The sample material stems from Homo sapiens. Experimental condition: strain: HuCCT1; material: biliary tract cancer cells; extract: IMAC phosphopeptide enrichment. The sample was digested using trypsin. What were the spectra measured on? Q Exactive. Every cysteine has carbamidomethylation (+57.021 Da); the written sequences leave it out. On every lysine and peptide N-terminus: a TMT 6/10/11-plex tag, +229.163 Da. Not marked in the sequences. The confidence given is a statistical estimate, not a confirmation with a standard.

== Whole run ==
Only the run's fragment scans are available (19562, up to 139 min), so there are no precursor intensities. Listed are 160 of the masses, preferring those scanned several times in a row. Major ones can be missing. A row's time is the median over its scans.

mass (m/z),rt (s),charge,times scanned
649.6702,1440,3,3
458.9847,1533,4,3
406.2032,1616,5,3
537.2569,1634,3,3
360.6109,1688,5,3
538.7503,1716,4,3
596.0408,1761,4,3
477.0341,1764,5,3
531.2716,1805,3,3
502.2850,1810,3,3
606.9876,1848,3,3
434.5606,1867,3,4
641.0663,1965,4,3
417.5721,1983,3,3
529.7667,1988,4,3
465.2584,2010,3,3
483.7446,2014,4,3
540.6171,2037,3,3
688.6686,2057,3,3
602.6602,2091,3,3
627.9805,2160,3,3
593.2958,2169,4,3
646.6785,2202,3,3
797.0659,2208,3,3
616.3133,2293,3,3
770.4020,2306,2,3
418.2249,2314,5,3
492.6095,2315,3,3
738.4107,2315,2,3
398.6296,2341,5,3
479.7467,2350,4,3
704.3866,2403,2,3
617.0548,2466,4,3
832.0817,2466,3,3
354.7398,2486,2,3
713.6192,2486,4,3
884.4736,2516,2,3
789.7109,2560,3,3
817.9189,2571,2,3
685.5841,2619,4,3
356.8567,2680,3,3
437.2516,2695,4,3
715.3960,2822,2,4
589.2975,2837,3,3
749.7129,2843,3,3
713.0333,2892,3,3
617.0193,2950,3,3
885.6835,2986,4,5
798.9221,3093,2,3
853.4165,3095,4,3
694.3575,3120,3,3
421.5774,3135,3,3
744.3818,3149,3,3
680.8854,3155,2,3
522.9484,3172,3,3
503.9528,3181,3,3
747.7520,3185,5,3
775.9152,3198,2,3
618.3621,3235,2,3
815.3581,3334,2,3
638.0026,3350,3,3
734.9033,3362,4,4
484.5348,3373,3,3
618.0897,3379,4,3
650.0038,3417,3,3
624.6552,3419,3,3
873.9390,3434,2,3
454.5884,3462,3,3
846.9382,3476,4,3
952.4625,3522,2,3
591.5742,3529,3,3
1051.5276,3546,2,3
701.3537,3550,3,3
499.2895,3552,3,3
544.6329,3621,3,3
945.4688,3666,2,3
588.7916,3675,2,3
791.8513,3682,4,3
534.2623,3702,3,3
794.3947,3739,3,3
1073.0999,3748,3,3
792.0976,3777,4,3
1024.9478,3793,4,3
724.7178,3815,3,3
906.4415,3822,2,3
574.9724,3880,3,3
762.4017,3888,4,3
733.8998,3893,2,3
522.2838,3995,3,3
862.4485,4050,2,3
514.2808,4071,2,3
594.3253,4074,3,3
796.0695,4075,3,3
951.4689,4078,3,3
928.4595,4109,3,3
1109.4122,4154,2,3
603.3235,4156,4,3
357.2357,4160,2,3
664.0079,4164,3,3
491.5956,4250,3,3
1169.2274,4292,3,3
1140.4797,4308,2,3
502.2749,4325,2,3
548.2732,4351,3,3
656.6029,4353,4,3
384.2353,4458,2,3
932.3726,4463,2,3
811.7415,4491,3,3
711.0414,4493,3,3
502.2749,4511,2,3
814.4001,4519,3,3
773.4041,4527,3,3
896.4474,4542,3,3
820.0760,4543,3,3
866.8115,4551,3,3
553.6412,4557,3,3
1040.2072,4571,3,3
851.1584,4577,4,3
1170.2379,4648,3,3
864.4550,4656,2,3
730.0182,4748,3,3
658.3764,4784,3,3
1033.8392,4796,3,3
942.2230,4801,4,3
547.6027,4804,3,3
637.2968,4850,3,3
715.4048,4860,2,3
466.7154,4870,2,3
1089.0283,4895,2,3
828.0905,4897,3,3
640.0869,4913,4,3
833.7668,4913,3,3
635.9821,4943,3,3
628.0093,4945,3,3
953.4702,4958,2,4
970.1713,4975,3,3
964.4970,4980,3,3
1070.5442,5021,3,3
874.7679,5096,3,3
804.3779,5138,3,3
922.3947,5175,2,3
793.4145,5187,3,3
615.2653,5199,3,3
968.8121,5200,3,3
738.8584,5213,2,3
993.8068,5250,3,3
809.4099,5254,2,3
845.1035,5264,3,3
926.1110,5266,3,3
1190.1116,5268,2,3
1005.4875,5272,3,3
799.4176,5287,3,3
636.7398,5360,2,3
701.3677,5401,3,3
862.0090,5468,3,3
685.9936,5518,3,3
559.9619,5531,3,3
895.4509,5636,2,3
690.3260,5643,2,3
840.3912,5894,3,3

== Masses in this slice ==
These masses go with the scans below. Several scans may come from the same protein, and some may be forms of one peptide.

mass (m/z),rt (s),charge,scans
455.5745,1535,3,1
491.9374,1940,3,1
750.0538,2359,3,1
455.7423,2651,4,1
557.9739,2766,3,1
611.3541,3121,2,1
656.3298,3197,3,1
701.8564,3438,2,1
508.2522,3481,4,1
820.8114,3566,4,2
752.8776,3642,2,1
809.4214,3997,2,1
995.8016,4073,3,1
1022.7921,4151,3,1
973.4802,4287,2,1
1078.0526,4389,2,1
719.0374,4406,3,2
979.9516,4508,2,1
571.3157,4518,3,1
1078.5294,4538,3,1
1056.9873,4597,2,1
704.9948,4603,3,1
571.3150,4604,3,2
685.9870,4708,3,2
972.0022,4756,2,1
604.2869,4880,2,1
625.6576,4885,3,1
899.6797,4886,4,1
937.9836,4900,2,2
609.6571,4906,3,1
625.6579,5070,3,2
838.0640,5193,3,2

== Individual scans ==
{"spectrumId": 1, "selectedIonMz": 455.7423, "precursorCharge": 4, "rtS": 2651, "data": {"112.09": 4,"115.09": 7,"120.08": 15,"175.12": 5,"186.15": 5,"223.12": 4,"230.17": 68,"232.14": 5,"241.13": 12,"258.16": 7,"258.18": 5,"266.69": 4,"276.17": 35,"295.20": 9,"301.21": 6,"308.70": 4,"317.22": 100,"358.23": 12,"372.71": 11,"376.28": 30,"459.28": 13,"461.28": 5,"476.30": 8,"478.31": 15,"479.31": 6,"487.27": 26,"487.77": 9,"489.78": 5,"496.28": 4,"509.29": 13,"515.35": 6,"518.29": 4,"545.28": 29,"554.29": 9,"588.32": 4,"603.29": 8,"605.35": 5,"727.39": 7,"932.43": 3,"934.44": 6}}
Possible sequences: {"AGETRFT(+79.97)DTRK": "99%"}
From: Elongation factor 2 (EEF2, P13639)
Fragment annotation:
- 376.28: y1
- 266.69: y2(2+)
- 317.22: y3(2+)
- 301.21: b1
- 358.23: b2
- 487.27: b3
- 588.32: b4
- 372.71: b5(2+)
- 515.35: y2-NH3
- 258.18: y2-NH3(2+)
- 308.70: y3-NH3(2+)
- 489.78: y6-H3PO4(2+)
- 727.39: b5-NH3
- 487.77: b7-H3PO4(2+)
- 545.28: b8-H3PO4(2+)
- 459.28: a3
- 258.16: int(TR)
- 112.09: imm(R-NH3)
- 120.08: imm(F)
- 230.17: cleaved tag

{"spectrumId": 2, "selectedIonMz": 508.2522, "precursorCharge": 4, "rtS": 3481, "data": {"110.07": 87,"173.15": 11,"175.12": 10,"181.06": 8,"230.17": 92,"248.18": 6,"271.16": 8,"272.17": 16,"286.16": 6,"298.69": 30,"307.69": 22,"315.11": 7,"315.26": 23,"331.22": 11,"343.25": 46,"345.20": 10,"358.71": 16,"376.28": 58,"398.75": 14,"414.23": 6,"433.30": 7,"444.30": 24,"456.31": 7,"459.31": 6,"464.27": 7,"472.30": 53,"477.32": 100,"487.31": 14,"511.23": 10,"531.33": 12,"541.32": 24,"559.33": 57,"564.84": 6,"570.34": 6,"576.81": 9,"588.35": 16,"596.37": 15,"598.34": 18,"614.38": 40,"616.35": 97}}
Possible sequences: {"LESGM(+15.99)QNMS(+79.97)IHTK": "70%", "LESGMQNM(+15.99)S(+79.97)IHTK": "25%"}
The site of the modification is ambiguous.
From: Keratin, type II cytoskeletal 8 (KRT8, P05787) (or a close relative)
Fragment annotation (first sequence):
- 376.28: y1
- 477.32: y2
- 614.38: y3
- 307.69: y3(2+)
- 343.25: b1
- 472.30: b2
- 559.33: b3
- 616.35: b4
- 459.31: y2-H2O
- 596.37: y3-H2O
- 298.69: y3-H2O(2+)
- 398.75: y5-H3PO4(2+)
- 464.27: y6-H3PO4(2+)
- 541.32: b3-H2O
- 598.34: b4-H2O
- 315.26: a1
- 444.30: a2
- 531.33: a3
- 588.35: a4
- 110.07: imm(H)
- 230.17: cleaved tag

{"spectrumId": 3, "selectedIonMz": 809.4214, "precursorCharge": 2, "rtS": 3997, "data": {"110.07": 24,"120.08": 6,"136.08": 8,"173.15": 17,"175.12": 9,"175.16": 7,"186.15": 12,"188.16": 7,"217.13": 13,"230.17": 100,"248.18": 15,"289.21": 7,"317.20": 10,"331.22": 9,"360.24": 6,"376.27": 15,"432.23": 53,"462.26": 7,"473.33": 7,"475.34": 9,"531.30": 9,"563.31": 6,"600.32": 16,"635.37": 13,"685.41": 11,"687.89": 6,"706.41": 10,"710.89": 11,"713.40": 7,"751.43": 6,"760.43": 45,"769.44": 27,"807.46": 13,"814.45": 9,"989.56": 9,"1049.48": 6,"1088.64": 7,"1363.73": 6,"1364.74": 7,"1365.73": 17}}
Possible sequences: {"SDVS(+79.97)LTACKV": "99%"}
From: HLA class I histocompatibility antigen, A alpha chain (HLA-A, P04439)
Fragment annotation:
- 475.34: y2
- 635.37: y3
- 706.41: y4
- 807.46: y5
- 317.20: b1
- 432.23: b2
- 531.30: b3
- 989.56: y7-H3PO4
- 1088.64: y8-H3PO4
- 600.32: b4-H3PO4
- 713.40: b5-H3PO4
- 814.45: b6-H3PO4
- 289.21: a1
- 760.43: prec-H3PO4(2+)
- 230.17: cleaved tag

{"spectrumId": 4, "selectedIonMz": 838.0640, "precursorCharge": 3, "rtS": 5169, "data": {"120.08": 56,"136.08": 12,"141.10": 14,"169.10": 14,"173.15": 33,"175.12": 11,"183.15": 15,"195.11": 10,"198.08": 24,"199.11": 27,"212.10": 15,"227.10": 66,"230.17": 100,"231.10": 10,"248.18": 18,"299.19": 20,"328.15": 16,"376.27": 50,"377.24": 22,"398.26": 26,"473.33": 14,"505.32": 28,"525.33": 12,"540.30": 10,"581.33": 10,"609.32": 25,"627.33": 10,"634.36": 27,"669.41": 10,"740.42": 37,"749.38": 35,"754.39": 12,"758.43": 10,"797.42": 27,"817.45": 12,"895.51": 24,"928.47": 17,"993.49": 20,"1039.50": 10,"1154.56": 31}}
Possible sequences: {"S(+79.97)VIGTPEFM(+15.99)APEMYEEK": "98%"}
From: Serine/threonine-protein kinase WNK1 (WNK1, Q9H4A3) (or a close relative)
Fragment annotation:
- 376.27: y1
- 505.32: y2
- 634.36: y3
- 797.42: y4
- 928.47: y5
- 1154.56: y7
- 609.32: b3
- 993.49: b7
- 1039.50: y6-H2O
- 398.26: b2-H3PO4
- 669.41: b5-H3PO4
- 749.38: b5-H2O
- 895.51: b7-H3PO4
- 581.33: a3
- 141.10: int(AP-CO)
- 169.10: int(AP)
- 199.11: int(TP)
- 227.10: int(PE)
- 328.15: int(TPE)
- 120.08: imm(F)
- 136.08: imm(Y)
- 230.17: cleaved tag

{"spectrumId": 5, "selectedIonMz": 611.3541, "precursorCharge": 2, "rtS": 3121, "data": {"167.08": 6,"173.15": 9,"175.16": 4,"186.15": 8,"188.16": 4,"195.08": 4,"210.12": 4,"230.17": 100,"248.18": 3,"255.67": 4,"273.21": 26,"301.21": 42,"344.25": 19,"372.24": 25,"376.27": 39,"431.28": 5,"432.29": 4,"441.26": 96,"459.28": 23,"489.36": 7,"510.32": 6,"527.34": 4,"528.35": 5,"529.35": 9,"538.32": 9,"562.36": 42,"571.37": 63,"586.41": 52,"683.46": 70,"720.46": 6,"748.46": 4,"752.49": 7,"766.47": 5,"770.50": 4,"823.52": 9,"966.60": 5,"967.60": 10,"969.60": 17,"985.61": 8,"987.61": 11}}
Possible sequences: {"AAS(+79.97)PPLK": "99%"}
From: E3 ubiquitin-protein ligase DTX3L (DTX3L, Q8TDB6)
Fragment annotation:
- 376.27: y1
- 489.36: y2
- 586.41: y3
- 683.46: y4
- 301.21: b1
- 372.24: b2
- 752.49: y5-H3PO4
- 823.52: y6-H3PO4
- 441.26: b3-H3PO4
- 538.32: b4-H3PO4
- 748.46: b6-H3PO4
- 273.21: a1
- 344.25: a2
- 562.36: prec-H3PO4(2+)
- 230.17: cleaved tag

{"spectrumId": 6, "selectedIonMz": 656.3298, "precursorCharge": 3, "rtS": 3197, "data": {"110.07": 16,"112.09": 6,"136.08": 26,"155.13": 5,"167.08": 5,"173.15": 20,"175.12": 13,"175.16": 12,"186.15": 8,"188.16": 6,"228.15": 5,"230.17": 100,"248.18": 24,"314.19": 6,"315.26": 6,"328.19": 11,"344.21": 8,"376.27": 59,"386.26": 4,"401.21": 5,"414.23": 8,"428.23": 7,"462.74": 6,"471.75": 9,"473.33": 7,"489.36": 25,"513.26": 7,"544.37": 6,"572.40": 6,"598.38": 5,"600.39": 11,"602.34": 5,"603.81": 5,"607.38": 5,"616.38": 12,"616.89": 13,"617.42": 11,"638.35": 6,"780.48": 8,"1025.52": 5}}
Possible sequences: {"S(+79.97)RAEAESM(+15.99)YQIK": "99%"}
From: Keratin, type II cytoskeletal 8 (KRT8, P05787) (or a close relative)
Fragment annotation:
- 376.27: y1
- 489.36: y2
- 617.42: y3
- 780.48: y4
- 600.39: y3-NH3
- 228.15: b2-H3PO4(2+)
- 328.19: b4-H3PO4(2+)
- 428.23: b6-H3PO4(2+)
- 471.75: b7-H3PO4(2+)
- 112.09: imm(R-NH3)
- 136.08: imm(Y)
- 230.17: cleaved tag

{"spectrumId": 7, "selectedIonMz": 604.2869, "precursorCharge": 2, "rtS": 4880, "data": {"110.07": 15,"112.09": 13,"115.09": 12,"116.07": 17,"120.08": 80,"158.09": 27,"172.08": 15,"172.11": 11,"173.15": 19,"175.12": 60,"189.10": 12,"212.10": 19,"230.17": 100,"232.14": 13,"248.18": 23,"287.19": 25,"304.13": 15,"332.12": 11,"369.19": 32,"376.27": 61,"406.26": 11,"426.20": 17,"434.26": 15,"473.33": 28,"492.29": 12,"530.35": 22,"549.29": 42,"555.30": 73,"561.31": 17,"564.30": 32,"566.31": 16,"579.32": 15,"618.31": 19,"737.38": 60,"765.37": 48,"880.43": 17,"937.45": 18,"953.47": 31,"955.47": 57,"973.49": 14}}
Possible sequences: {"GFDS(+79.97)FLGR": "99%"}
From: Utrophin (UTRN, P46939)
Fragment annotation:
- 175.12: y1
- 232.14: y2
- 492.29: y4
- 287.19: b1
- 434.26: b2
- 549.29: b3
- 158.09: y1-NH3
- 561.31: y5-H3PO4
- 618.31: b4-H3PO4
- 765.37: b5-H3PO4
- 406.26: a2
- 555.30: prec-H3PO4(2+)
- 112.09: imm(R-NH3)
- 120.08: imm(F)
- 230.17: cleaved tag

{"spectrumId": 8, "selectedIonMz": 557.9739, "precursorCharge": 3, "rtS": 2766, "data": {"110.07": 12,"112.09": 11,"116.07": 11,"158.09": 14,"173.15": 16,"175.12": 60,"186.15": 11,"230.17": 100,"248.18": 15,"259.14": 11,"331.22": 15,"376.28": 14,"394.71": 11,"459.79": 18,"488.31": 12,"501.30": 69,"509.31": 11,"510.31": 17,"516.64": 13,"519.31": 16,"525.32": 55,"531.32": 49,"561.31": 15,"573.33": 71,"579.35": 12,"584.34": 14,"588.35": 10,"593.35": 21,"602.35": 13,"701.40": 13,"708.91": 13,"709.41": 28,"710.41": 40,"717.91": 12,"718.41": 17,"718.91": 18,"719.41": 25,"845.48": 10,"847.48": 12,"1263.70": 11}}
Possible sequences: {"TTEKT(+79.97)PSLTR": "99%"}
From: E3 ubiquitin-protein ligase XIAP (XIAP, P98170)
Fragment annotation:
- 175.12: y1
- 573.33: y5
- 331.22: b1
- 561.31: b3
- 459.79: b4(2+)
- 158.09: y1-NH3
- 259.14: y2-NH3
- 501.30: b5-H3PO4(2+)
- 593.35: b7-H3PO4(2+)
- 525.32: prec-H3PO4(3+)
- 588.35: int(TEK)
- 112.09: imm(R-NH3)
- 230.17: cleaved tag

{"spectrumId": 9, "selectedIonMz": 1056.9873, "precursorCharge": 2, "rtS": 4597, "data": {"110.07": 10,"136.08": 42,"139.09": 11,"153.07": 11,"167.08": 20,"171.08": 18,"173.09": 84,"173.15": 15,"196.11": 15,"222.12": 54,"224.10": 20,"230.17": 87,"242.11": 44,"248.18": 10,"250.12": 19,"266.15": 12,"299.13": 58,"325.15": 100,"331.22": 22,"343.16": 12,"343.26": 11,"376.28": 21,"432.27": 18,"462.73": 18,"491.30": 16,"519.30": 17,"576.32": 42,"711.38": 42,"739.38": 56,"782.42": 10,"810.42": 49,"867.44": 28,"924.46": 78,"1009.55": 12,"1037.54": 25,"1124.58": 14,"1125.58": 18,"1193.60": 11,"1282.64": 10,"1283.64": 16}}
Possible sequences: {"TTSGYAGGLSSAYGGLTS(+79.97)PG": "98%"}
From: Keratin, type II cytoskeletal 8 (KRT8, P05787) (or a close relative)
Fragment annotation:
- 173.09: y2
- 331.22: b1
- 432.27: b2
- 519.30: b3
- 576.32: b4
- 739.38: b5
- 810.42: b6
- 867.44: b7
- 924.46: b8
- 1037.54: b9
- 1124.58: b10
- 1282.64: b12
- 242.11: y3-H3PO4
- 343.16: y4-H3PO4
- 1193.60: b11-H2O
- 491.30: a3
- 711.38: a5
- 782.42: a6
- 1009.55: a9
- 136.08: imm(Y)
- 230.17: cleaved tag
- 1125.58: b10 isotope

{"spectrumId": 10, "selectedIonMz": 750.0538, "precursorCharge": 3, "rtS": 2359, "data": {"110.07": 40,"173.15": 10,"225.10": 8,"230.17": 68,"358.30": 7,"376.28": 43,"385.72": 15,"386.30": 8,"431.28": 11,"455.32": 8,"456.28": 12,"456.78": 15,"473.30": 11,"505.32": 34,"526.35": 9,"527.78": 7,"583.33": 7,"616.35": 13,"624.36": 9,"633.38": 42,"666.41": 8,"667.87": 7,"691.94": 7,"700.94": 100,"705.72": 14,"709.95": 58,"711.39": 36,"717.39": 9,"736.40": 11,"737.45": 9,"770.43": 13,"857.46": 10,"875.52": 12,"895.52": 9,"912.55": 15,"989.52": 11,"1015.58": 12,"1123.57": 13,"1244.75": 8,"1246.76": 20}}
Possible sequences: {"SRPLATGPSS(+79.97)QSHQEK": "85%", "SRPLATGPS(+79.97)SQSHQEK": "10%"}
The site of the modification is ambiguous.
From: BRCA1-A complex subunit RAP80 (UIMC1, Q96RL1)
Fragment annotation (first sequence):
- 376.28: y1
- 505.32: y2
- 633.38: y3
- 770.43: y4
- 385.72: y4(2+)
- 857.46: y5
- 473.30: b2
- 912.55: b7
- 456.78: b7(2+)
- 616.35: y3-NH3
- 527.78: y7-H3PO4(2+)
- 456.28: b2-NH3
- 666.41: b4-NH3
- 737.45: b5-NH3
- 895.52: b7-NH3
- 583.33: b10-H3PO4(2+)
- 717.39: prec-H3PO4(3+)
- 225.10: int(SH)
- 110.07: imm(H)
- 230.17: cleaved tag

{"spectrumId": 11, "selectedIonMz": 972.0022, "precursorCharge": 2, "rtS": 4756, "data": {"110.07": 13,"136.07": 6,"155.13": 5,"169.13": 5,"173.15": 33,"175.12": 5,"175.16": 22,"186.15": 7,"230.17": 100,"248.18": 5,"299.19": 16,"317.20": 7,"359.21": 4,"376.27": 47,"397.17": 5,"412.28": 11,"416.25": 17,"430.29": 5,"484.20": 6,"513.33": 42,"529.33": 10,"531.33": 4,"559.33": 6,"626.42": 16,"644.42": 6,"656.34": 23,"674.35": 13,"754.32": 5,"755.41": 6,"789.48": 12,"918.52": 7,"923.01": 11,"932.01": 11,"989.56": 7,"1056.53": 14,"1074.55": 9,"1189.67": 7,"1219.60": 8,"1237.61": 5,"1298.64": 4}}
Possible sequences: {"S(+79.97)LEDVTAEYIHK": "98%"}
From: Ankycorbin (RAI14, Q9P0K7)
Fragment annotation:
- 376.27: y1
- 513.33: y2
- 626.42: y3
- 789.48: y4
- 918.52: y5
- 989.56: y6
- 1189.67: y8
- 397.17: b1
- 754.32: b4
- 412.28: b2-H3PO4
- 656.34: b4-H3PO4
- 755.41: b5-H3PO4
- 1056.53: b8-H3PO4
- 1219.60: b9-H3PO4
- 923.01: prec-H3PO4(2+)
- 110.07: imm(H)
- 136.07: imm(Y)
- 230.17: cleaved tag

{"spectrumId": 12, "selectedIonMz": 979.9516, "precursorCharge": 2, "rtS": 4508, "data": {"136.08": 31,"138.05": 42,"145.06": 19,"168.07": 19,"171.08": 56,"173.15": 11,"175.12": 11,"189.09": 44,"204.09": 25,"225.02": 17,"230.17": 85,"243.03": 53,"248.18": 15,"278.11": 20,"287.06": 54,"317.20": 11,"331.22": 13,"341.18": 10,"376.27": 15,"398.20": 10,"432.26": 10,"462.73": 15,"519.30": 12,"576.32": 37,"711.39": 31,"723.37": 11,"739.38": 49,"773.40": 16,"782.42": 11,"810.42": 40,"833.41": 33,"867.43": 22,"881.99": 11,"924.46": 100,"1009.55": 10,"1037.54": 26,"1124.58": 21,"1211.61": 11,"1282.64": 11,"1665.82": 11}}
Compared with scan 9, this peptide measures about 154.07 Da lighter. Shared peaks include that scan's b4, b5, b6, b7, b8, b9, b10 and b12.
Possible sequences: {"TTSGYAGGLSSAYGGLT(+79.97)S": "60%", "TTSGYAGGLSSAYGGLTS(+79.97)": "40%"}
The site of the modification is ambiguous.
From: Keratin, type II cytoskeletal 8 (KRT8, P05787) (or a close relative)
Fragment annotation (first sequence):
- 287.06: y2
- 331.22: b1
- 432.26: b2
- 519.30: b3
- 576.32: b4
- 739.38: b5
- 810.42: b6
- 867.43: b7
- 924.46: b8
- 1037.54: b9
- 1124.58: b10
- 1211.61: b11
- 1282.64: b12
- 189.09: y2-H3PO4
- 711.39: a5
- 782.42: a6
- 1009.55: a9
- 145.06: int(SG)
- 278.11: int(YGG)
- 136.08: imm(Y)
- 230.17: cleaved tag

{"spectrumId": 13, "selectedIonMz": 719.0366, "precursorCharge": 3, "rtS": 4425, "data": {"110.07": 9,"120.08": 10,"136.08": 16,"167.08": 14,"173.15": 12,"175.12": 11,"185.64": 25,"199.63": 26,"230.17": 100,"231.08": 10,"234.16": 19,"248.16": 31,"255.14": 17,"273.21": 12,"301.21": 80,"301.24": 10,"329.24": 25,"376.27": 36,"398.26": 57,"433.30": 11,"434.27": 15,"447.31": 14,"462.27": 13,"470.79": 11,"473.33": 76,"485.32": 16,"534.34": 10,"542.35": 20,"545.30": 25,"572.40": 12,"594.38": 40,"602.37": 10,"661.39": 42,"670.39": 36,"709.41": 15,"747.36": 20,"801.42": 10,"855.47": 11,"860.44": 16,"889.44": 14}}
Possible sequences: {"APPPPIS(+79.97)PTQLSDVSSPR": "85%", "APPPPISPT(+79.97)QLSDVSSPR": "5%"}
The site of the modification is ambiguous.
From: Ankycorbin (RAI14, Q9P0K7)
Fragment annotation (first sequence):
- 175.12: y1
- 545.30: y5
- 747.36: y7
- 860.44: y8
- 301.21: b1
- 398.26: b2
- 255.14: y2-NH3
- 273.21: a1
- 230.17: cleaved tag

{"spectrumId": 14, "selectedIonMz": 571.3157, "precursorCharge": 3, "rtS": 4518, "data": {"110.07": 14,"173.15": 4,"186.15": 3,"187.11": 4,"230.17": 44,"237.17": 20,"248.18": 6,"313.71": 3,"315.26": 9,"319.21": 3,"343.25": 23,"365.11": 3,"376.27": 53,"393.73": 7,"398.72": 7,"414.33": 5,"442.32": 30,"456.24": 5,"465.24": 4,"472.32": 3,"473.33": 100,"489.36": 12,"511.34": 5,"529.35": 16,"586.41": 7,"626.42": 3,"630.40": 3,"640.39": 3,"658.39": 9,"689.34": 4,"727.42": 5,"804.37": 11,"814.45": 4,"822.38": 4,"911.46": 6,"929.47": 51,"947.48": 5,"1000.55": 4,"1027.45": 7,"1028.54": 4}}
Possible sequences: {"LVSES(+79.97)SDVLPK": "70%", "LVSESS(+79.97)DVLPK": "25%"}
The site of the modification is ambiguous.
From: Keratin, type II cytoskeletal 8 (KRT8, P05787) (or a close relative)
Fragment annotation (first sequence):
- 376.27: y1
- 473.33: y2
- 237.17: y2(2+)
- 586.41: y3
- 343.25: b1
- 442.32: b2
- 529.35: b3
- 658.39: b4
- 1027.45: b7
- 511.34: b3-H2O
- 640.39: b4-H2O
- 727.42: b5-H3PO4
- 814.45: b6-H3PO4
- 929.47: b7-H3PO4
- 1028.54: b8-H3PO4
- 315.26: a1
- 414.33: a2
- 630.40: a4
- 187.11: int(VS)
- 230.17: cleaved tag

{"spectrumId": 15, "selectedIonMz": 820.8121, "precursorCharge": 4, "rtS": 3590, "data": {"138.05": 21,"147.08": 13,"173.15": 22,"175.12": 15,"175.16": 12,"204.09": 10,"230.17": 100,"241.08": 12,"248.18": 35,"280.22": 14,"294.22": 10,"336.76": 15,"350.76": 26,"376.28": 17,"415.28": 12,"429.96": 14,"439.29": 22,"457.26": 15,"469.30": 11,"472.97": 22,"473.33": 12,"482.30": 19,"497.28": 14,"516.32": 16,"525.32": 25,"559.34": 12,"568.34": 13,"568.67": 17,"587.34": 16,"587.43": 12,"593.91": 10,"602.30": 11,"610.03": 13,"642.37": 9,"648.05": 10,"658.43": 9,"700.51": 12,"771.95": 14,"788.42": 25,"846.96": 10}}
Possible sequences: not identified

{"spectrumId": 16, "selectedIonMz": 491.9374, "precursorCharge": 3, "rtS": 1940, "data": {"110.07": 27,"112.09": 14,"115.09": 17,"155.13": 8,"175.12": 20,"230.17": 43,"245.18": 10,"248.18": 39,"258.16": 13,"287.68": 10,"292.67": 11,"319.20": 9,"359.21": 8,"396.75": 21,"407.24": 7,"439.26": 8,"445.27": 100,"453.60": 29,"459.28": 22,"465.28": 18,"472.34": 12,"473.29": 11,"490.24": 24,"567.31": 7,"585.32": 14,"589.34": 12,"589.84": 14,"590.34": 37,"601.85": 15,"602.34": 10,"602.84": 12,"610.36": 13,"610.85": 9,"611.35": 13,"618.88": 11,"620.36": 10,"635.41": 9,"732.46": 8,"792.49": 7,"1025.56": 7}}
Possible sequences: {"ERS(+79.97)PYKR": "85%", "other": "15%"}
From: Periphilin-1 (PPHLN1, Q8NEY8)
Fragment annotation:
- 175.12: y1
- 792.49: y4
- 396.75: y4(2+)
- 359.21: b1
- 258.16: b2(2+)
- 292.67: b3-H3PO4(2+)
- 459.28: prec-H3PO4(3+)
- 112.09: imm(R-NH3)
- 230.17: cleaved tag

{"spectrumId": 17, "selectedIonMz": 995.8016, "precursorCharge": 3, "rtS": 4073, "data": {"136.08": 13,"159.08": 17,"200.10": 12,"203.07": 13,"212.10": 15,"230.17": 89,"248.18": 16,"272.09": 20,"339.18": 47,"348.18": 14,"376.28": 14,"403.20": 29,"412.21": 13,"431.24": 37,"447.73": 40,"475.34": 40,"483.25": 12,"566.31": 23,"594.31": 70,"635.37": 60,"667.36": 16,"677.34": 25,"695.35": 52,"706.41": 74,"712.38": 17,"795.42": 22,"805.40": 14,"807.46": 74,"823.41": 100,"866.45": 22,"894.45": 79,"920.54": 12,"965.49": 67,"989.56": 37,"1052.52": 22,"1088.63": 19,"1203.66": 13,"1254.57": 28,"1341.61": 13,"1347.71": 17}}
Compared with scan 3, the neutral mass is about 1367.55 Da heavier. Recurring here: scan 3's y2, y3, y4 and y5.
Possible sequences: {"GGSYTQAASSDSAQGSDVS(+79.97)LTACKV": "98%"}
From: HLA class I histocompatibility antigen, A alpha chain (HLA-A, P04439)
Fragment annotation:
- 475.34: y2
- 635.37: y3
- 706.41: y4
- 807.46: y5
- 920.54: y6
- 431.24: b3
- 594.31: b4
- 695.35: b5
- 823.41: b6
- 894.45: b7
- 965.49: b8
- 1052.52: b9
- 1254.57: b11
- 1341.61: b12
- 989.56: y7-H3PO4
- 1088.63: y8-H3PO4
- 1203.66: y9-H3PO4
- 1347.71: y11-H3PO4
- 677.34: b5-H2O
- 805.40: b6-H2O
- 566.31: a4
- 667.36: a5
- 795.42: a6
- 866.45: a7
- 159.08: int(AS)
- 200.10: int(QA)
- 203.07: int(SD)
- 136.08: imm(Y)
- 230.17: cleaved tag

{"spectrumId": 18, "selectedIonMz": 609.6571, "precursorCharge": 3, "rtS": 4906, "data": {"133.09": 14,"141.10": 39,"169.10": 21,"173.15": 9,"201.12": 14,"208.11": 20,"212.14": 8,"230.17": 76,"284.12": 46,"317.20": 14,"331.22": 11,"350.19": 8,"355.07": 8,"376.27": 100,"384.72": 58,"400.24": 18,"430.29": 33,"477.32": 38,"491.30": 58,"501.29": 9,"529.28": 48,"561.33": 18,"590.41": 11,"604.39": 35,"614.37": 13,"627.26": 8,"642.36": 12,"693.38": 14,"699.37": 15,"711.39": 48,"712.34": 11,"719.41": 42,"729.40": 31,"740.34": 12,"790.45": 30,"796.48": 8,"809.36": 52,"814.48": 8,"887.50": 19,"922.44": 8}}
Possible sequences: {"TS(+79.97)EISIPADLDK": "98%"}
From: Utrophin (UTRN, P46939)
Fragment annotation:
- 376.27: y1
- 491.30: y2
- 604.39: y3
- 719.41: y4
- 790.45: y5
- 887.50: y6
- 331.22: b1
- 627.26: b3
- 740.34: b4
- 400.24: b2-H3PO4
- 529.28: b3-H3PO4
- 642.36: b4-H3PO4
- 729.40: b5-H3PO4
- 809.36: b5-H2O
- 922.44: b6-H2O
- 141.10: int(PA-CO)
- 169.10: int(PA)
- 201.12: int(IS)
- 284.12: int(PAD)
- 230.17: cleaved tag

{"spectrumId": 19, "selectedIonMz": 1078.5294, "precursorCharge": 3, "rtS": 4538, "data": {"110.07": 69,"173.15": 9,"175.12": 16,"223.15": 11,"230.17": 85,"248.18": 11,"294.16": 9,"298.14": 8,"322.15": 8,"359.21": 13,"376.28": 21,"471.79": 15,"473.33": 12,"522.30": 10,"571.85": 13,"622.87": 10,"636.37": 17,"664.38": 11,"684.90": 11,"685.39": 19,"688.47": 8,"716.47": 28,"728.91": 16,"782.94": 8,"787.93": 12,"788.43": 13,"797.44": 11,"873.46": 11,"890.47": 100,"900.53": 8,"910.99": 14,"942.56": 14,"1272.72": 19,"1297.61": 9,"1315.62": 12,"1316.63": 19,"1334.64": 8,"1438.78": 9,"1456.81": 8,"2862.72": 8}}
Possible sequences: {"EKPELSEPSHLN(+0.98)GPS(+79.97)SDPEAAFLSR": "85%", "other": "15%"}
From: Serine/threonine-protein kinase WNK1 (WNK1, Q9H4A3)
Fragment annotation:
- 175.12: y1
- 522.30: y4
- 664.38: y6
- 890.47: y8
- 359.21: b1
- 716.47: b2
- 942.56: b4
- 471.79: b4(2+)
- 571.85: b6(2+)
- 636.37: b7(2+)
- 684.90: b8(2+)
- 910.99: b12(2+)
- 1315.62: y13-H3PO4
- 1438.78: b9-NH3
- 787.93: b10-H2O(2+)
- 788.43: b10-NH3(2+)
- 688.47: a2
- 298.14: int(PEA)
- 322.15: int(PSH)
- 110.07: imm(H)
- 230.17: cleaved tag
- 1316.63: y13-H3PO4 isotope

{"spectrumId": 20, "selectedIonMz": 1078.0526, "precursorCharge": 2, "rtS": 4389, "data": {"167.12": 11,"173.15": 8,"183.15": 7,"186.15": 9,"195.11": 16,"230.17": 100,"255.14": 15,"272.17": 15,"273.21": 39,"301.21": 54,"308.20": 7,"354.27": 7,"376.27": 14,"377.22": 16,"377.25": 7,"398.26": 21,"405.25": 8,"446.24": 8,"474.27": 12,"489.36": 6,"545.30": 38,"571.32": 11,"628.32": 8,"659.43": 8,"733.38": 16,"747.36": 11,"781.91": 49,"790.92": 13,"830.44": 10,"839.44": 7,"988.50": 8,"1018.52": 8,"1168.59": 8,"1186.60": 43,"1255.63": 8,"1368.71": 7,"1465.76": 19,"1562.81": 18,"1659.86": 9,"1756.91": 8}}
Same neutral mass as scan 13, at another charge. Shared peaks include scan 13's b1, b2, y5 and y7.
Possible sequences: {"APPPPIS(+79.97)PTQLSDVSSPR": "99%"}
From: Ankycorbin (RAI14, Q9P0K7)
Fragment annotation:
- 272.17: y2
- 446.24: y4
- 545.30: y5
- 747.36: y7
- 988.50: y9
- 1186.60: y11
- 301.21: b1
- 398.26: b2
- 255.14: y2-NH3
- 1168.59: y11-H2O
- 1255.63: y12-H3PO4
- 628.32: y12-H3PO4(2+)
- 1368.71: y13-H3PO4
- 1465.76: y14-H3PO4
- 733.38: y14-H3PO4(2+)
- 1562.81: y15-H3PO4
- 781.91: y15-H3PO4(2+)
- 1659.86: y16-H3PO4
- 830.44: y16-H3PO4(2+)
- 1756.91: y17-H3PO4
- 273.21: a1
- 167.12: int(PP-CO)
- 195.11: int(PP)
- 308.20: int(PPI)
- 405.25: int(PPPI)
- 230.17: cleaved tag

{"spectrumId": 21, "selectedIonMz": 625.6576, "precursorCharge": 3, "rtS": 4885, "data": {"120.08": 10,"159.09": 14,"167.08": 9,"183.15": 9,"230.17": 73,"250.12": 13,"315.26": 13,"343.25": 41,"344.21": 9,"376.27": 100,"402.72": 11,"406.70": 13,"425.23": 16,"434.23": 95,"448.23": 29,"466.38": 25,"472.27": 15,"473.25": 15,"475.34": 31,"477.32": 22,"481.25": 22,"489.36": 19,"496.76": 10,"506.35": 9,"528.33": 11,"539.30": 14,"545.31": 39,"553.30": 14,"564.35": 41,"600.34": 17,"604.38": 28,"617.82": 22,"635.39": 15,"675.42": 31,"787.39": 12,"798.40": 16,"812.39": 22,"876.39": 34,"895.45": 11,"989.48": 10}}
Possible sequences: {"SLDM(+15.99)DS(+79.97)IIAEVK": "98%"}
From: Keratin, type II cytoskeletal 8 (KRT8, P05787) (or a close relative)
Fragment annotation:
- 376.27: y1
- 475.34: y2
- 604.38: y3
- 675.42: y4
- 545.31: b3
- 876.39: b6-H3PO4
- 989.48: b7-H3PO4
- 230.17: cleaved tag

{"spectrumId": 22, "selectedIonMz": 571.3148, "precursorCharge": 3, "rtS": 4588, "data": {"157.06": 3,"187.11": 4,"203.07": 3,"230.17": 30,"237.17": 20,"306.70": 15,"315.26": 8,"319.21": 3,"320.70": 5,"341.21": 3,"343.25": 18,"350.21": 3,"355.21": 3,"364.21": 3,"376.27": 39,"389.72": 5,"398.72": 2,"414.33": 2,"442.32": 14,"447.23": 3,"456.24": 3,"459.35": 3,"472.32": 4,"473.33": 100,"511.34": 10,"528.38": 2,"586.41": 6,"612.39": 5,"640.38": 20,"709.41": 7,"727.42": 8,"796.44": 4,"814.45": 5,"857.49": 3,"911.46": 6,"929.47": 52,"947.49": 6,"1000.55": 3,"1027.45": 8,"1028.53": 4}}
Possible sequences: {"LVS(+79.97)ESSDVLPK": "95%"}
From: Keratin, type II cytoskeletal 8 (KRT8, P05787) (or a close relative)
Fragment annotation:
- 376.27: y1
- 473.33: y2
- 237.17: y2(2+)
- 586.41: y3
- 343.25: b1
- 442.32: b2
- 1027.45: b7
- 511.34: b3-H3PO4
- 640.38: b4-H3PO4
- 727.42: b5-H3PO4
- 814.45: b6-H3PO4
- 929.47: b7-H3PO4
- 1028.53: b8-H3PO4
- 315.26: a1
- 414.33: a2
- 203.07: int(SD)
- 230.17: cleaved tag

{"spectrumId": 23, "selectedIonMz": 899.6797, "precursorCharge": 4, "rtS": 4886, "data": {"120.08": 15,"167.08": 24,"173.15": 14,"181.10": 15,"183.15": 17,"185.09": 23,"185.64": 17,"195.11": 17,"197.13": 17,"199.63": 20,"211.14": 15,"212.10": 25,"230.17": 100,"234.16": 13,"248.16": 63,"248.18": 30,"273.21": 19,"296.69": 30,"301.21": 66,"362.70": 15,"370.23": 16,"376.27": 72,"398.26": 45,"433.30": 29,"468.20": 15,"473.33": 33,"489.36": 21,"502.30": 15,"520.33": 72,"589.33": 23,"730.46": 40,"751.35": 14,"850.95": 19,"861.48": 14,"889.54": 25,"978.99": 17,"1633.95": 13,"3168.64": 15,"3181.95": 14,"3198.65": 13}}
Possible sequences: {"APPPPISPTQLS(+79.97)DVS(+79.97)S(+79.97)PRSITST(+79.97)PLSGK": "15%", "APPPPISPT(+79.97)QLS(+79.97)DVSS(+79.97)PRSITST(+79.97)PLSGK": "10%", "APPPPISPT(+79.97)QLSDVS(+79.97)S(+79.97)PRSITST(+79.97)PLSGK": "10%", "APPPPISPTQLS(+79.97)DVS(+79.97)S(+79.97)PRSITS(+79.97)TPLSGK": "5%", "other": "60%"}
The site of the modification is ambiguous.
From: Ankycorbin (RAI14, Q9P0K7), if the peptide is right
Fragment annotation (first sequence):
- 376.27: y1
- 433.30: y2
- 520.33: y3
- 730.46: y5
- 301.21: b1
- 398.26: b2
- 889.54: b7
- 273.21: a1
- 502.30: int(PPPPI)
- 589.33: int(PPPPIS)
- 230.17: cleaved tag

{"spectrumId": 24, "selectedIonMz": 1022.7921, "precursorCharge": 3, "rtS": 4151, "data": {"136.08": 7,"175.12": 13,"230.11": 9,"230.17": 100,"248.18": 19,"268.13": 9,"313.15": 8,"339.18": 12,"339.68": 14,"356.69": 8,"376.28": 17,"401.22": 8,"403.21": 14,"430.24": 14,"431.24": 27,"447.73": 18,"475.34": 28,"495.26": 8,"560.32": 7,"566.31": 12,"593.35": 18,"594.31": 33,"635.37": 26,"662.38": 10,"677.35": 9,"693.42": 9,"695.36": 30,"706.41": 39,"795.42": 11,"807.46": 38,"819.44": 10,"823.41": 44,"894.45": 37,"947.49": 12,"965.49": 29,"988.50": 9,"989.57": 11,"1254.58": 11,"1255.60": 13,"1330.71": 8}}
Possible sequences: {"GGSYTQAASSDSAQGS(+79.97)DVS(+79.97)LTACKV selected as M+1": "40%", "GGSYTQAASSDS(+79.97)AQGSDVS(+79.97)LTACKV selected as M+1": "30%", "GGSYTQAASSDS(+79.97)AQGS(+79.97)DVSLTACKV selected as M+1": "10%", "GGSYTQAAS(+79.97)SDSAQGSDVS(+79.97)LTACKV selected as M+1": "5%", "other": "15%"}
The site of the modification is ambiguous.
From: HLA class I histocompatibility antigen, A alpha chain (HLA-A, P04439)
Fragment annotation (first sequence):
- 475.34: y2
- 635.37: y3
- 706.41: y4
- 807.46: y5
- 431.24: b3
- 594.31: b4
- 695.36: b5
- 823.41: b6
- 894.45: b7
- 965.49: b8
- 1254.58: b11
- 989.57: y7-H3PO4
- 677.35: b5-H2O
- 566.31: a4
- 795.42: a6
- 230.11: int(TQ)
- 136.08: imm(Y)
- 230.17: cleaved tag

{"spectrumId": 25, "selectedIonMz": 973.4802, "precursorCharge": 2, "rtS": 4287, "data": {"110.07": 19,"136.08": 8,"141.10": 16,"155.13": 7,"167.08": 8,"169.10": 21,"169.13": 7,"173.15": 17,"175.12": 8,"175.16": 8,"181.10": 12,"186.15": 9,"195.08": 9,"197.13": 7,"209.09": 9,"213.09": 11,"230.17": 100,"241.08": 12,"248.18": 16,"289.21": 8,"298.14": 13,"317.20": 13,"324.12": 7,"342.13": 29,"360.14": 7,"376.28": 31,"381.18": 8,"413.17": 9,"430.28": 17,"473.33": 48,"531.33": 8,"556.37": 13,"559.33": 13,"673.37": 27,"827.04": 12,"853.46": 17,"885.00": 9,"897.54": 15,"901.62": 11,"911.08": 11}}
Possible sequences: {"SLENPT(+79.97)PPFT(+79.97)PK": "99%"}
From: Rho guanine nucleotide exchange factor 11 (ARHGEF11, O15085)
Fragment annotation:
- 376.28: y1
- 473.33: y2
- 317.20: b1
- 430.28: b2
- 559.33: b3
- 673.37: b4
- 556.37: y3-H3PO4
- 897.54: y6-H3PO4
- 853.46: b6-H3PO4
- 289.21: a1
- 531.33: a3
- 230.17: cleaved tag

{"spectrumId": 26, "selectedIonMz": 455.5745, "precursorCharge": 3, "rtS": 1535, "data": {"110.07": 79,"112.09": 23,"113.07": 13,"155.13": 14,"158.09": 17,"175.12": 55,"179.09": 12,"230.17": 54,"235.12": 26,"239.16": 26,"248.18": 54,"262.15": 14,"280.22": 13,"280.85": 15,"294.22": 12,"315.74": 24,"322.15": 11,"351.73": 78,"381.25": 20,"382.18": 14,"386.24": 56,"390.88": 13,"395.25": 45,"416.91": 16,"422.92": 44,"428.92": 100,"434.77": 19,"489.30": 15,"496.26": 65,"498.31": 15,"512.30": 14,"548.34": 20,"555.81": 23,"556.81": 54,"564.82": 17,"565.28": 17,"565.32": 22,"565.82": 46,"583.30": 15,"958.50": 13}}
Possible sequences: {"KDS(+79.97)PHSR": "99%"}
From: Periphilin-1 (PPHLN1, Q8NEY8)
Fragment annotation:
- 175.12: y1
- 262.15: y2
- 496.26: y4
- 294.22: b1(2+)
- 351.73: b2(2+)
- 158.09: y1-NH3
- 382.18: y3-NH3
- 565.28: y5-H3PO4
- 386.24: b3-H3PO4(2+)
- 434.77: b4-H3PO4(2+)
- 422.92: prec-H3PO4(3+)
- 322.15: int(PHS)
- 110.07: imm(H)
- 112.09: imm(R-NH3)
- 230.17: cleaved tag

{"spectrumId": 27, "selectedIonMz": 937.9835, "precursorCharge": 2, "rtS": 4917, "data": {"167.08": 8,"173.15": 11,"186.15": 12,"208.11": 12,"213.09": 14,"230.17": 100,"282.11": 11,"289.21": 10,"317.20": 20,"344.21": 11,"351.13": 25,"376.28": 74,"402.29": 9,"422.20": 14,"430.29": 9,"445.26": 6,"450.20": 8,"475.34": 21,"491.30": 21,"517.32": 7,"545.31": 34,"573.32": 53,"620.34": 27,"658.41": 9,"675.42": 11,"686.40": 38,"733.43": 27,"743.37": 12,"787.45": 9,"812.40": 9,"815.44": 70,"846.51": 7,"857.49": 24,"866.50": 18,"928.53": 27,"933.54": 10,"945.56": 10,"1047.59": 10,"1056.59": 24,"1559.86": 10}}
Same neutral mass as scan 21, at another charge. Shared peaks include scan 21's b3, y1, y2 and y4.
Possible sequences: {"SLDM(+15.99)DS(+79.97)IIAEVK": "99%"}
From: Keratin, type II cytoskeletal 8 (KRT8, P05787) (or a close relative)
Fragment annotation:
- 376.28: y1
- 475.34: y2
- 675.42: y4
- 317.20: b1
- 430.29: b2
- 545.31: b3
- 743.37: b5-CH4SO
- 289.21: a1
- 402.29: a2
- 517.32: a3
- 230.17: cleaved tag

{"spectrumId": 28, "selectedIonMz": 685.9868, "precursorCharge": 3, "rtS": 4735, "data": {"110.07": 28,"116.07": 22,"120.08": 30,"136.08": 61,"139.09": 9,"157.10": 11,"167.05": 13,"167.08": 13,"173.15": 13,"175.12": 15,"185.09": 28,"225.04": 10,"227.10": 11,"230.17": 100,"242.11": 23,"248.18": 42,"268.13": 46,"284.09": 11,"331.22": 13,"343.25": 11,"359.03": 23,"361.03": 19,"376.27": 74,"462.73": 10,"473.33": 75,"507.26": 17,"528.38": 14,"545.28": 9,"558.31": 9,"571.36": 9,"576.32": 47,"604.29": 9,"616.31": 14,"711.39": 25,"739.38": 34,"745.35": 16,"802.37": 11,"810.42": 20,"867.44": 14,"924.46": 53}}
Possible sequences: {"TTSGYAGGLSSAYGGLTS(+79.97)P": "40%", "TTSGYAGGLS(+79.97)SAYGGLTSP": "25%", "TTSGYAGGLSS(+79.97)AYGGLTSP": "10%", "TTSGYAGGLSSAY(+79.97)GGLTSP": "5%", "other": "20%"}
The site of the modification is ambiguous.
From: Keratin, type II cytoskeletal 8 (KRT8, P05787) (or a close relative)
Fragment annotation (first sequence):
- 116.07: y1
- 331.22: b1
- 576.32: b4
- 739.38: b5
- 810.42: b6
- 867.44: b7
- 924.46: b8
- 185.09: y2-H3PO4
- 558.31: b4-H2O
- 711.39: a5
- 136.08: imm(Y)
- 230.17: cleaved tag

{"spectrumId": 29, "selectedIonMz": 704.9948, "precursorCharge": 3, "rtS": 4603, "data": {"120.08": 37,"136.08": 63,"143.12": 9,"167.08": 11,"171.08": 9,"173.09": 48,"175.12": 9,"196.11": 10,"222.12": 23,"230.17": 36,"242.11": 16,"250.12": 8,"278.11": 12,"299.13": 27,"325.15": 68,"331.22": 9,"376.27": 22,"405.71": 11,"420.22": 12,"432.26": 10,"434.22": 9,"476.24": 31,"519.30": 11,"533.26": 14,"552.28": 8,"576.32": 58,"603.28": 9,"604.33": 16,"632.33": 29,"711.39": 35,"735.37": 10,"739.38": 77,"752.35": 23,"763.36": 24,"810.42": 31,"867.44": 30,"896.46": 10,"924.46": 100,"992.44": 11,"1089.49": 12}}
Same neutral mass as scan 9, at another charge and at about the same time. Recurring here: that scan's b2, b3, b4, b5, b6, b7, b8 and y2.
Possible sequences: {"TTSGYAGGLSSAYGGLTS(+79.97)PG": "65%", "TTSGYAGGLS(+79.97)SAYGGLTSPG": "15%", "TTSGYAGGLSS(+79.97)AYGGLTSPG": "10%"}
The site of the modification is ambiguous.
From: Keratin, type II cytoskeletal 8 (KRT8, P05787) (or a close relative)
Fragment annotation (first sequence):
- 173.09: y2
- 331.22: b1
- 432.26: b2
- 519.30: b3
- 576.32: b4
- 739.38: b5
- 810.42: b6
- 867.44: b7
- 924.46: b8
- 242.11: y3-H3PO4
- 711.39: a5
- 896.46: a8
- 278.11: int(YGG)
- 136.08: imm(Y)
- 230.17: cleaved tag

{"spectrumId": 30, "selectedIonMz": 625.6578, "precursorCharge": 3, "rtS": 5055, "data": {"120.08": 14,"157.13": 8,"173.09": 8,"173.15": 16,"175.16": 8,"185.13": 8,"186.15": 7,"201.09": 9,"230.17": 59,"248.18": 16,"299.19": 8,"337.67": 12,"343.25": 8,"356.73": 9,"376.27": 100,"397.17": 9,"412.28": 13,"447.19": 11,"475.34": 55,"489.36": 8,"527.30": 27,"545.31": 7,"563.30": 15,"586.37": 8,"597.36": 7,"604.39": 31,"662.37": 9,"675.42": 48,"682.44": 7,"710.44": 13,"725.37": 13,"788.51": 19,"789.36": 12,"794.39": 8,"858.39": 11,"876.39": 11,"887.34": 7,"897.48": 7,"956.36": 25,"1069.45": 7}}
The same precursor as scan 21, but 3 min later. A modification may sit on another residue here, which would move the fragments between the two sites. Recurring here: scan 21's y1, y2, y3 and y4.
Possible sequences: {"S(+79.97)LDM(+15.99)DSIIAEVK": "99%"}
From: Keratin, type II cytoskeletal 8 (KRT8, P05787) (or a close relative)
Fragment annotation:
- 376.27: y1
- 475.34: y2
- 604.39: y3
- 675.42: y4
- 788.51: y5
- 397.17: b1
- 887.34: b5
- 586.37: y3-H2O
- 412.28: b2-H3PO4
- 527.30: b3-H3PO4
- 789.36: b5-H3PO4
- 876.39: b6-H3PO4
- 956.36: b6-H2O
- 1069.45: b7-H2O
- 157.13: int(IA-CO)
- 173.09: int(AE-CO)
- 185.13: int(IA)
- 201.09: int(AE)
- 230.17: cleaved tag

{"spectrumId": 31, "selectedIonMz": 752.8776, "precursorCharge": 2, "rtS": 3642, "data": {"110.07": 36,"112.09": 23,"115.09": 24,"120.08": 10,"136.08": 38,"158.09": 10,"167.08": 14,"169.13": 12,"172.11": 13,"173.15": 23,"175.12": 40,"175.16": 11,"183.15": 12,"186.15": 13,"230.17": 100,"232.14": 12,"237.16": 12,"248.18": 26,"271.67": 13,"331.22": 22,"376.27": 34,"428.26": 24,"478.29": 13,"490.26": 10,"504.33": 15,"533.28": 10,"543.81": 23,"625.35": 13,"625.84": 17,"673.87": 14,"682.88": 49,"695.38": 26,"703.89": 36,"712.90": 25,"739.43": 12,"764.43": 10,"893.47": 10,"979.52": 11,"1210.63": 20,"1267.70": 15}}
Possible sequences: {"TFFRES(+79.97)PVGR": "99%"}
From: Periphilin-1 (PPHLN1, Q8NEY8)
Fragment annotation:
- 175.12: y1
- 232.14: y2
- 428.26: y4
- 331.22: b1
- 478.29: b2
- 625.35: b3
- 158.09: y1-NH3
- 764.43: b4-NH3
- 893.47: b5-NH3
- 979.52: b6-H3PO4
- 490.26: b6-H3PO4(2+)
- 703.89: prec-H3PO4(2+)
- 112.09: imm(R-NH3)
- 120.08: imm(F)
- 230.17: cleaved tag

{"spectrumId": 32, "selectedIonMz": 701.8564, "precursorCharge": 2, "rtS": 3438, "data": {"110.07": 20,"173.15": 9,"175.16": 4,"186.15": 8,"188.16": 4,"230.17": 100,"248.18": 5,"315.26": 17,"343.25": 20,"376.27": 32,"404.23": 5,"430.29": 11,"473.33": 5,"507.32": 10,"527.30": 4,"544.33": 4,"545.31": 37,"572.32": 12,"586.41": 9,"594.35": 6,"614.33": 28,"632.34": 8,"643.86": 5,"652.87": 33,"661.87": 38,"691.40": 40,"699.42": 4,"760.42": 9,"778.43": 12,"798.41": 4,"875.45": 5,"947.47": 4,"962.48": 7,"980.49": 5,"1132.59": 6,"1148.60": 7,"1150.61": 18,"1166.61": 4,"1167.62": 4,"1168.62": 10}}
Possible sequences: {"LSDS(+79.97)PSMK": "99%"}
From: Polymerase delta-interacting protein 3 (POLDIP3, Q9BY77)
Fragment annotation:
- 376.27: y1
- 507.32: y2
- 594.35: y3
- 691.40: y4
- 343.25: b1
- 430.29: b2
- 545.31: b3
- 760.42: y5-H3PO4
- 875.45: y6-H3PO4
- 962.48: y7-H3PO4
- 527.30: b3-H2O
- 614.33: b4-H3PO4
- 798.41: b6-H3PO4
- 315.26: a1
- 652.87: prec-H3PO4(2+)
- 230.17: cleaved tag

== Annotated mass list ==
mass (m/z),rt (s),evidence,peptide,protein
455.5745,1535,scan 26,KDS(+79.97)PHSR,PPHLN1
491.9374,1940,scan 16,ERS(+79.97)PYKR,PPHLN1
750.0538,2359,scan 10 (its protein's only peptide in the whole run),SRPLATGPSS(+79.97)QSHQEK (site uncertain),UIMC1 (rests on one peptide)
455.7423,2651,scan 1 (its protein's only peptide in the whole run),AGETRFT(+79.97)DTRK,EEF2 (rests on one peptide)
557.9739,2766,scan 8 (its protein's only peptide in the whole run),TTEKT(+79.97)PSLTR,XIAP (rests on one peptide)
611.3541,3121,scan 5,AAS(+79.97)PPLK,DTX3L
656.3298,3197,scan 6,S(+79.97)RAEAESM(+15.99)YQIK,KRT8 (or a close relative)
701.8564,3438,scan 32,LSDS(+79.97)PSMK,POLDIP3
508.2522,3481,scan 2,LESGM(+15.99)QNMS(+79.97)IHTK (site uncertain),KRT8 (or a close relative)
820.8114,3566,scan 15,unassigned,-
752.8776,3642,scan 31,TFFRES(+79.97)PVGR,PPHLN1
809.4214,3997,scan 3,SDVS(+79.97)LTACKV,HLA-A
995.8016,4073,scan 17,GGSYTQAASSDSAQGSDVS(+79.97)LTACKV,HLA-A
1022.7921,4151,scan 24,GGSYTQAASSDSAQGS(+79.97)DVS(+79.97)LTACKV selected as M+1 (site uncertain),HLA-A
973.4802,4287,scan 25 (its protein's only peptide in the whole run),SLENPT(+79.97)PPFT(+79.97)PK,ARHGEF11 (rests on one peptide)
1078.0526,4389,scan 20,APPPPIS(+79.97)PTQLSDVSSPR,RAI14
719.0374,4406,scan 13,APPPPIS(+79.97)PTQLSDVSSPR (site uncertain),RAI14
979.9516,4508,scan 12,TTSGYAGGLSSAYGGLT(+79.97)S (site uncertain),KRT8 (or a close relative)
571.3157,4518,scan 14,LVSES(+79.97)SDVLPK (site uncertain),KRT8 (or a close relative)
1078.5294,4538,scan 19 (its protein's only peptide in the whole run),EKPELSEPSHLN(+0.98)GPS(+79.97)SDPEAAFLSR,WNK1 (rests on one peptide)
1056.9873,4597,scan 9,TTSGYAGGLSSAYGGLTS(+79.97)PG,KRT8 (or a close relative)
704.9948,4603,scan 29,TTSGYAGGLSSAYGGLTS(+79.97)PG (site uncertain),KRT8 (or a close relative)
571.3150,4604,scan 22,LVS(+79.97)ESSDVLPK,KRT8 (or a close relative)
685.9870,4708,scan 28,TTSGYAGGLSSAYGGLTS(+79.97)P (site uncertain),KRT8 (or a close relative)
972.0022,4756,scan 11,S(+79.97)LEDVTAEYIHK,RAI14
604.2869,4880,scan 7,GFDS(+79.97)FLGR,UTRN
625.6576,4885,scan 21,SLDM(+15.99)DS(+79.97)IIAEVK,KRT8 (or a close relative)
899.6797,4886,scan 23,APPPPISPTQLS(+79.97)DVS(+79.97)S(+79.97)PRSITST(+79.97)PLSGK (only a guess),"RAI14, if the peptide is right"
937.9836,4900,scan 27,SLDM(+15.99)DS(+79.97)IIAEVK,KRT8 (or a close relative)
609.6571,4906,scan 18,TS(+79.97)EISIPADLDK,UTRN
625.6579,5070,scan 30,S(+79.97)LDM(+15.99)DSIIAEVK,KRT8 (or a close relative)
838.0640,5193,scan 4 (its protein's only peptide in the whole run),S(+79.97)VIGTPEFM(+15.99)APEMYEEK,WNK1 (or a close relative) (rests on one peptide)

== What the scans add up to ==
- Scans 2, 6, 9, 12, 14, 21, 22, 27, 28, 29 and 30: 7 peptides of Keratin, type II cytoskeletal 8 (KRT8, P05787). These scans cover residues 253-264, 274-285, 402-434 and 473-483 of its 483 residues.
- Scans 3, 17 and 24: 2 peptides of HLA class I histocompatibility antigen, A alpha chain (HLA-A, P04439). These scans cover residues 341-365 of its 365 residues.
- Scans 4 and 19: 2 peptides of Serine/threonine-protein kinase WNK1 (WNK1, Q9H4A3). These scans cover residues 382-398 and 1997-2021 of its 2382 residues. 1 of the peptides could also come from a close relative.
- Scans 7 and 18: 2 peptides of Utrophin (UTRN, P46939). These scans cover residues 878-885 and 2222-2233 of its 3433 residues.
- Scans 11, 13 and 20: 2 peptides of Ankycorbin (RAI14, Q9P0K7). These scans cover residues 275-292 and 667-678 of its 980 residues. Scan 23 may belong here too.
- Scans 16, 26 and 31: 3 peptides of Periphilin-1 (PPHLN1, Q8NEY8). These scans cover residues 119-125 and 128-144 of its 458 residues.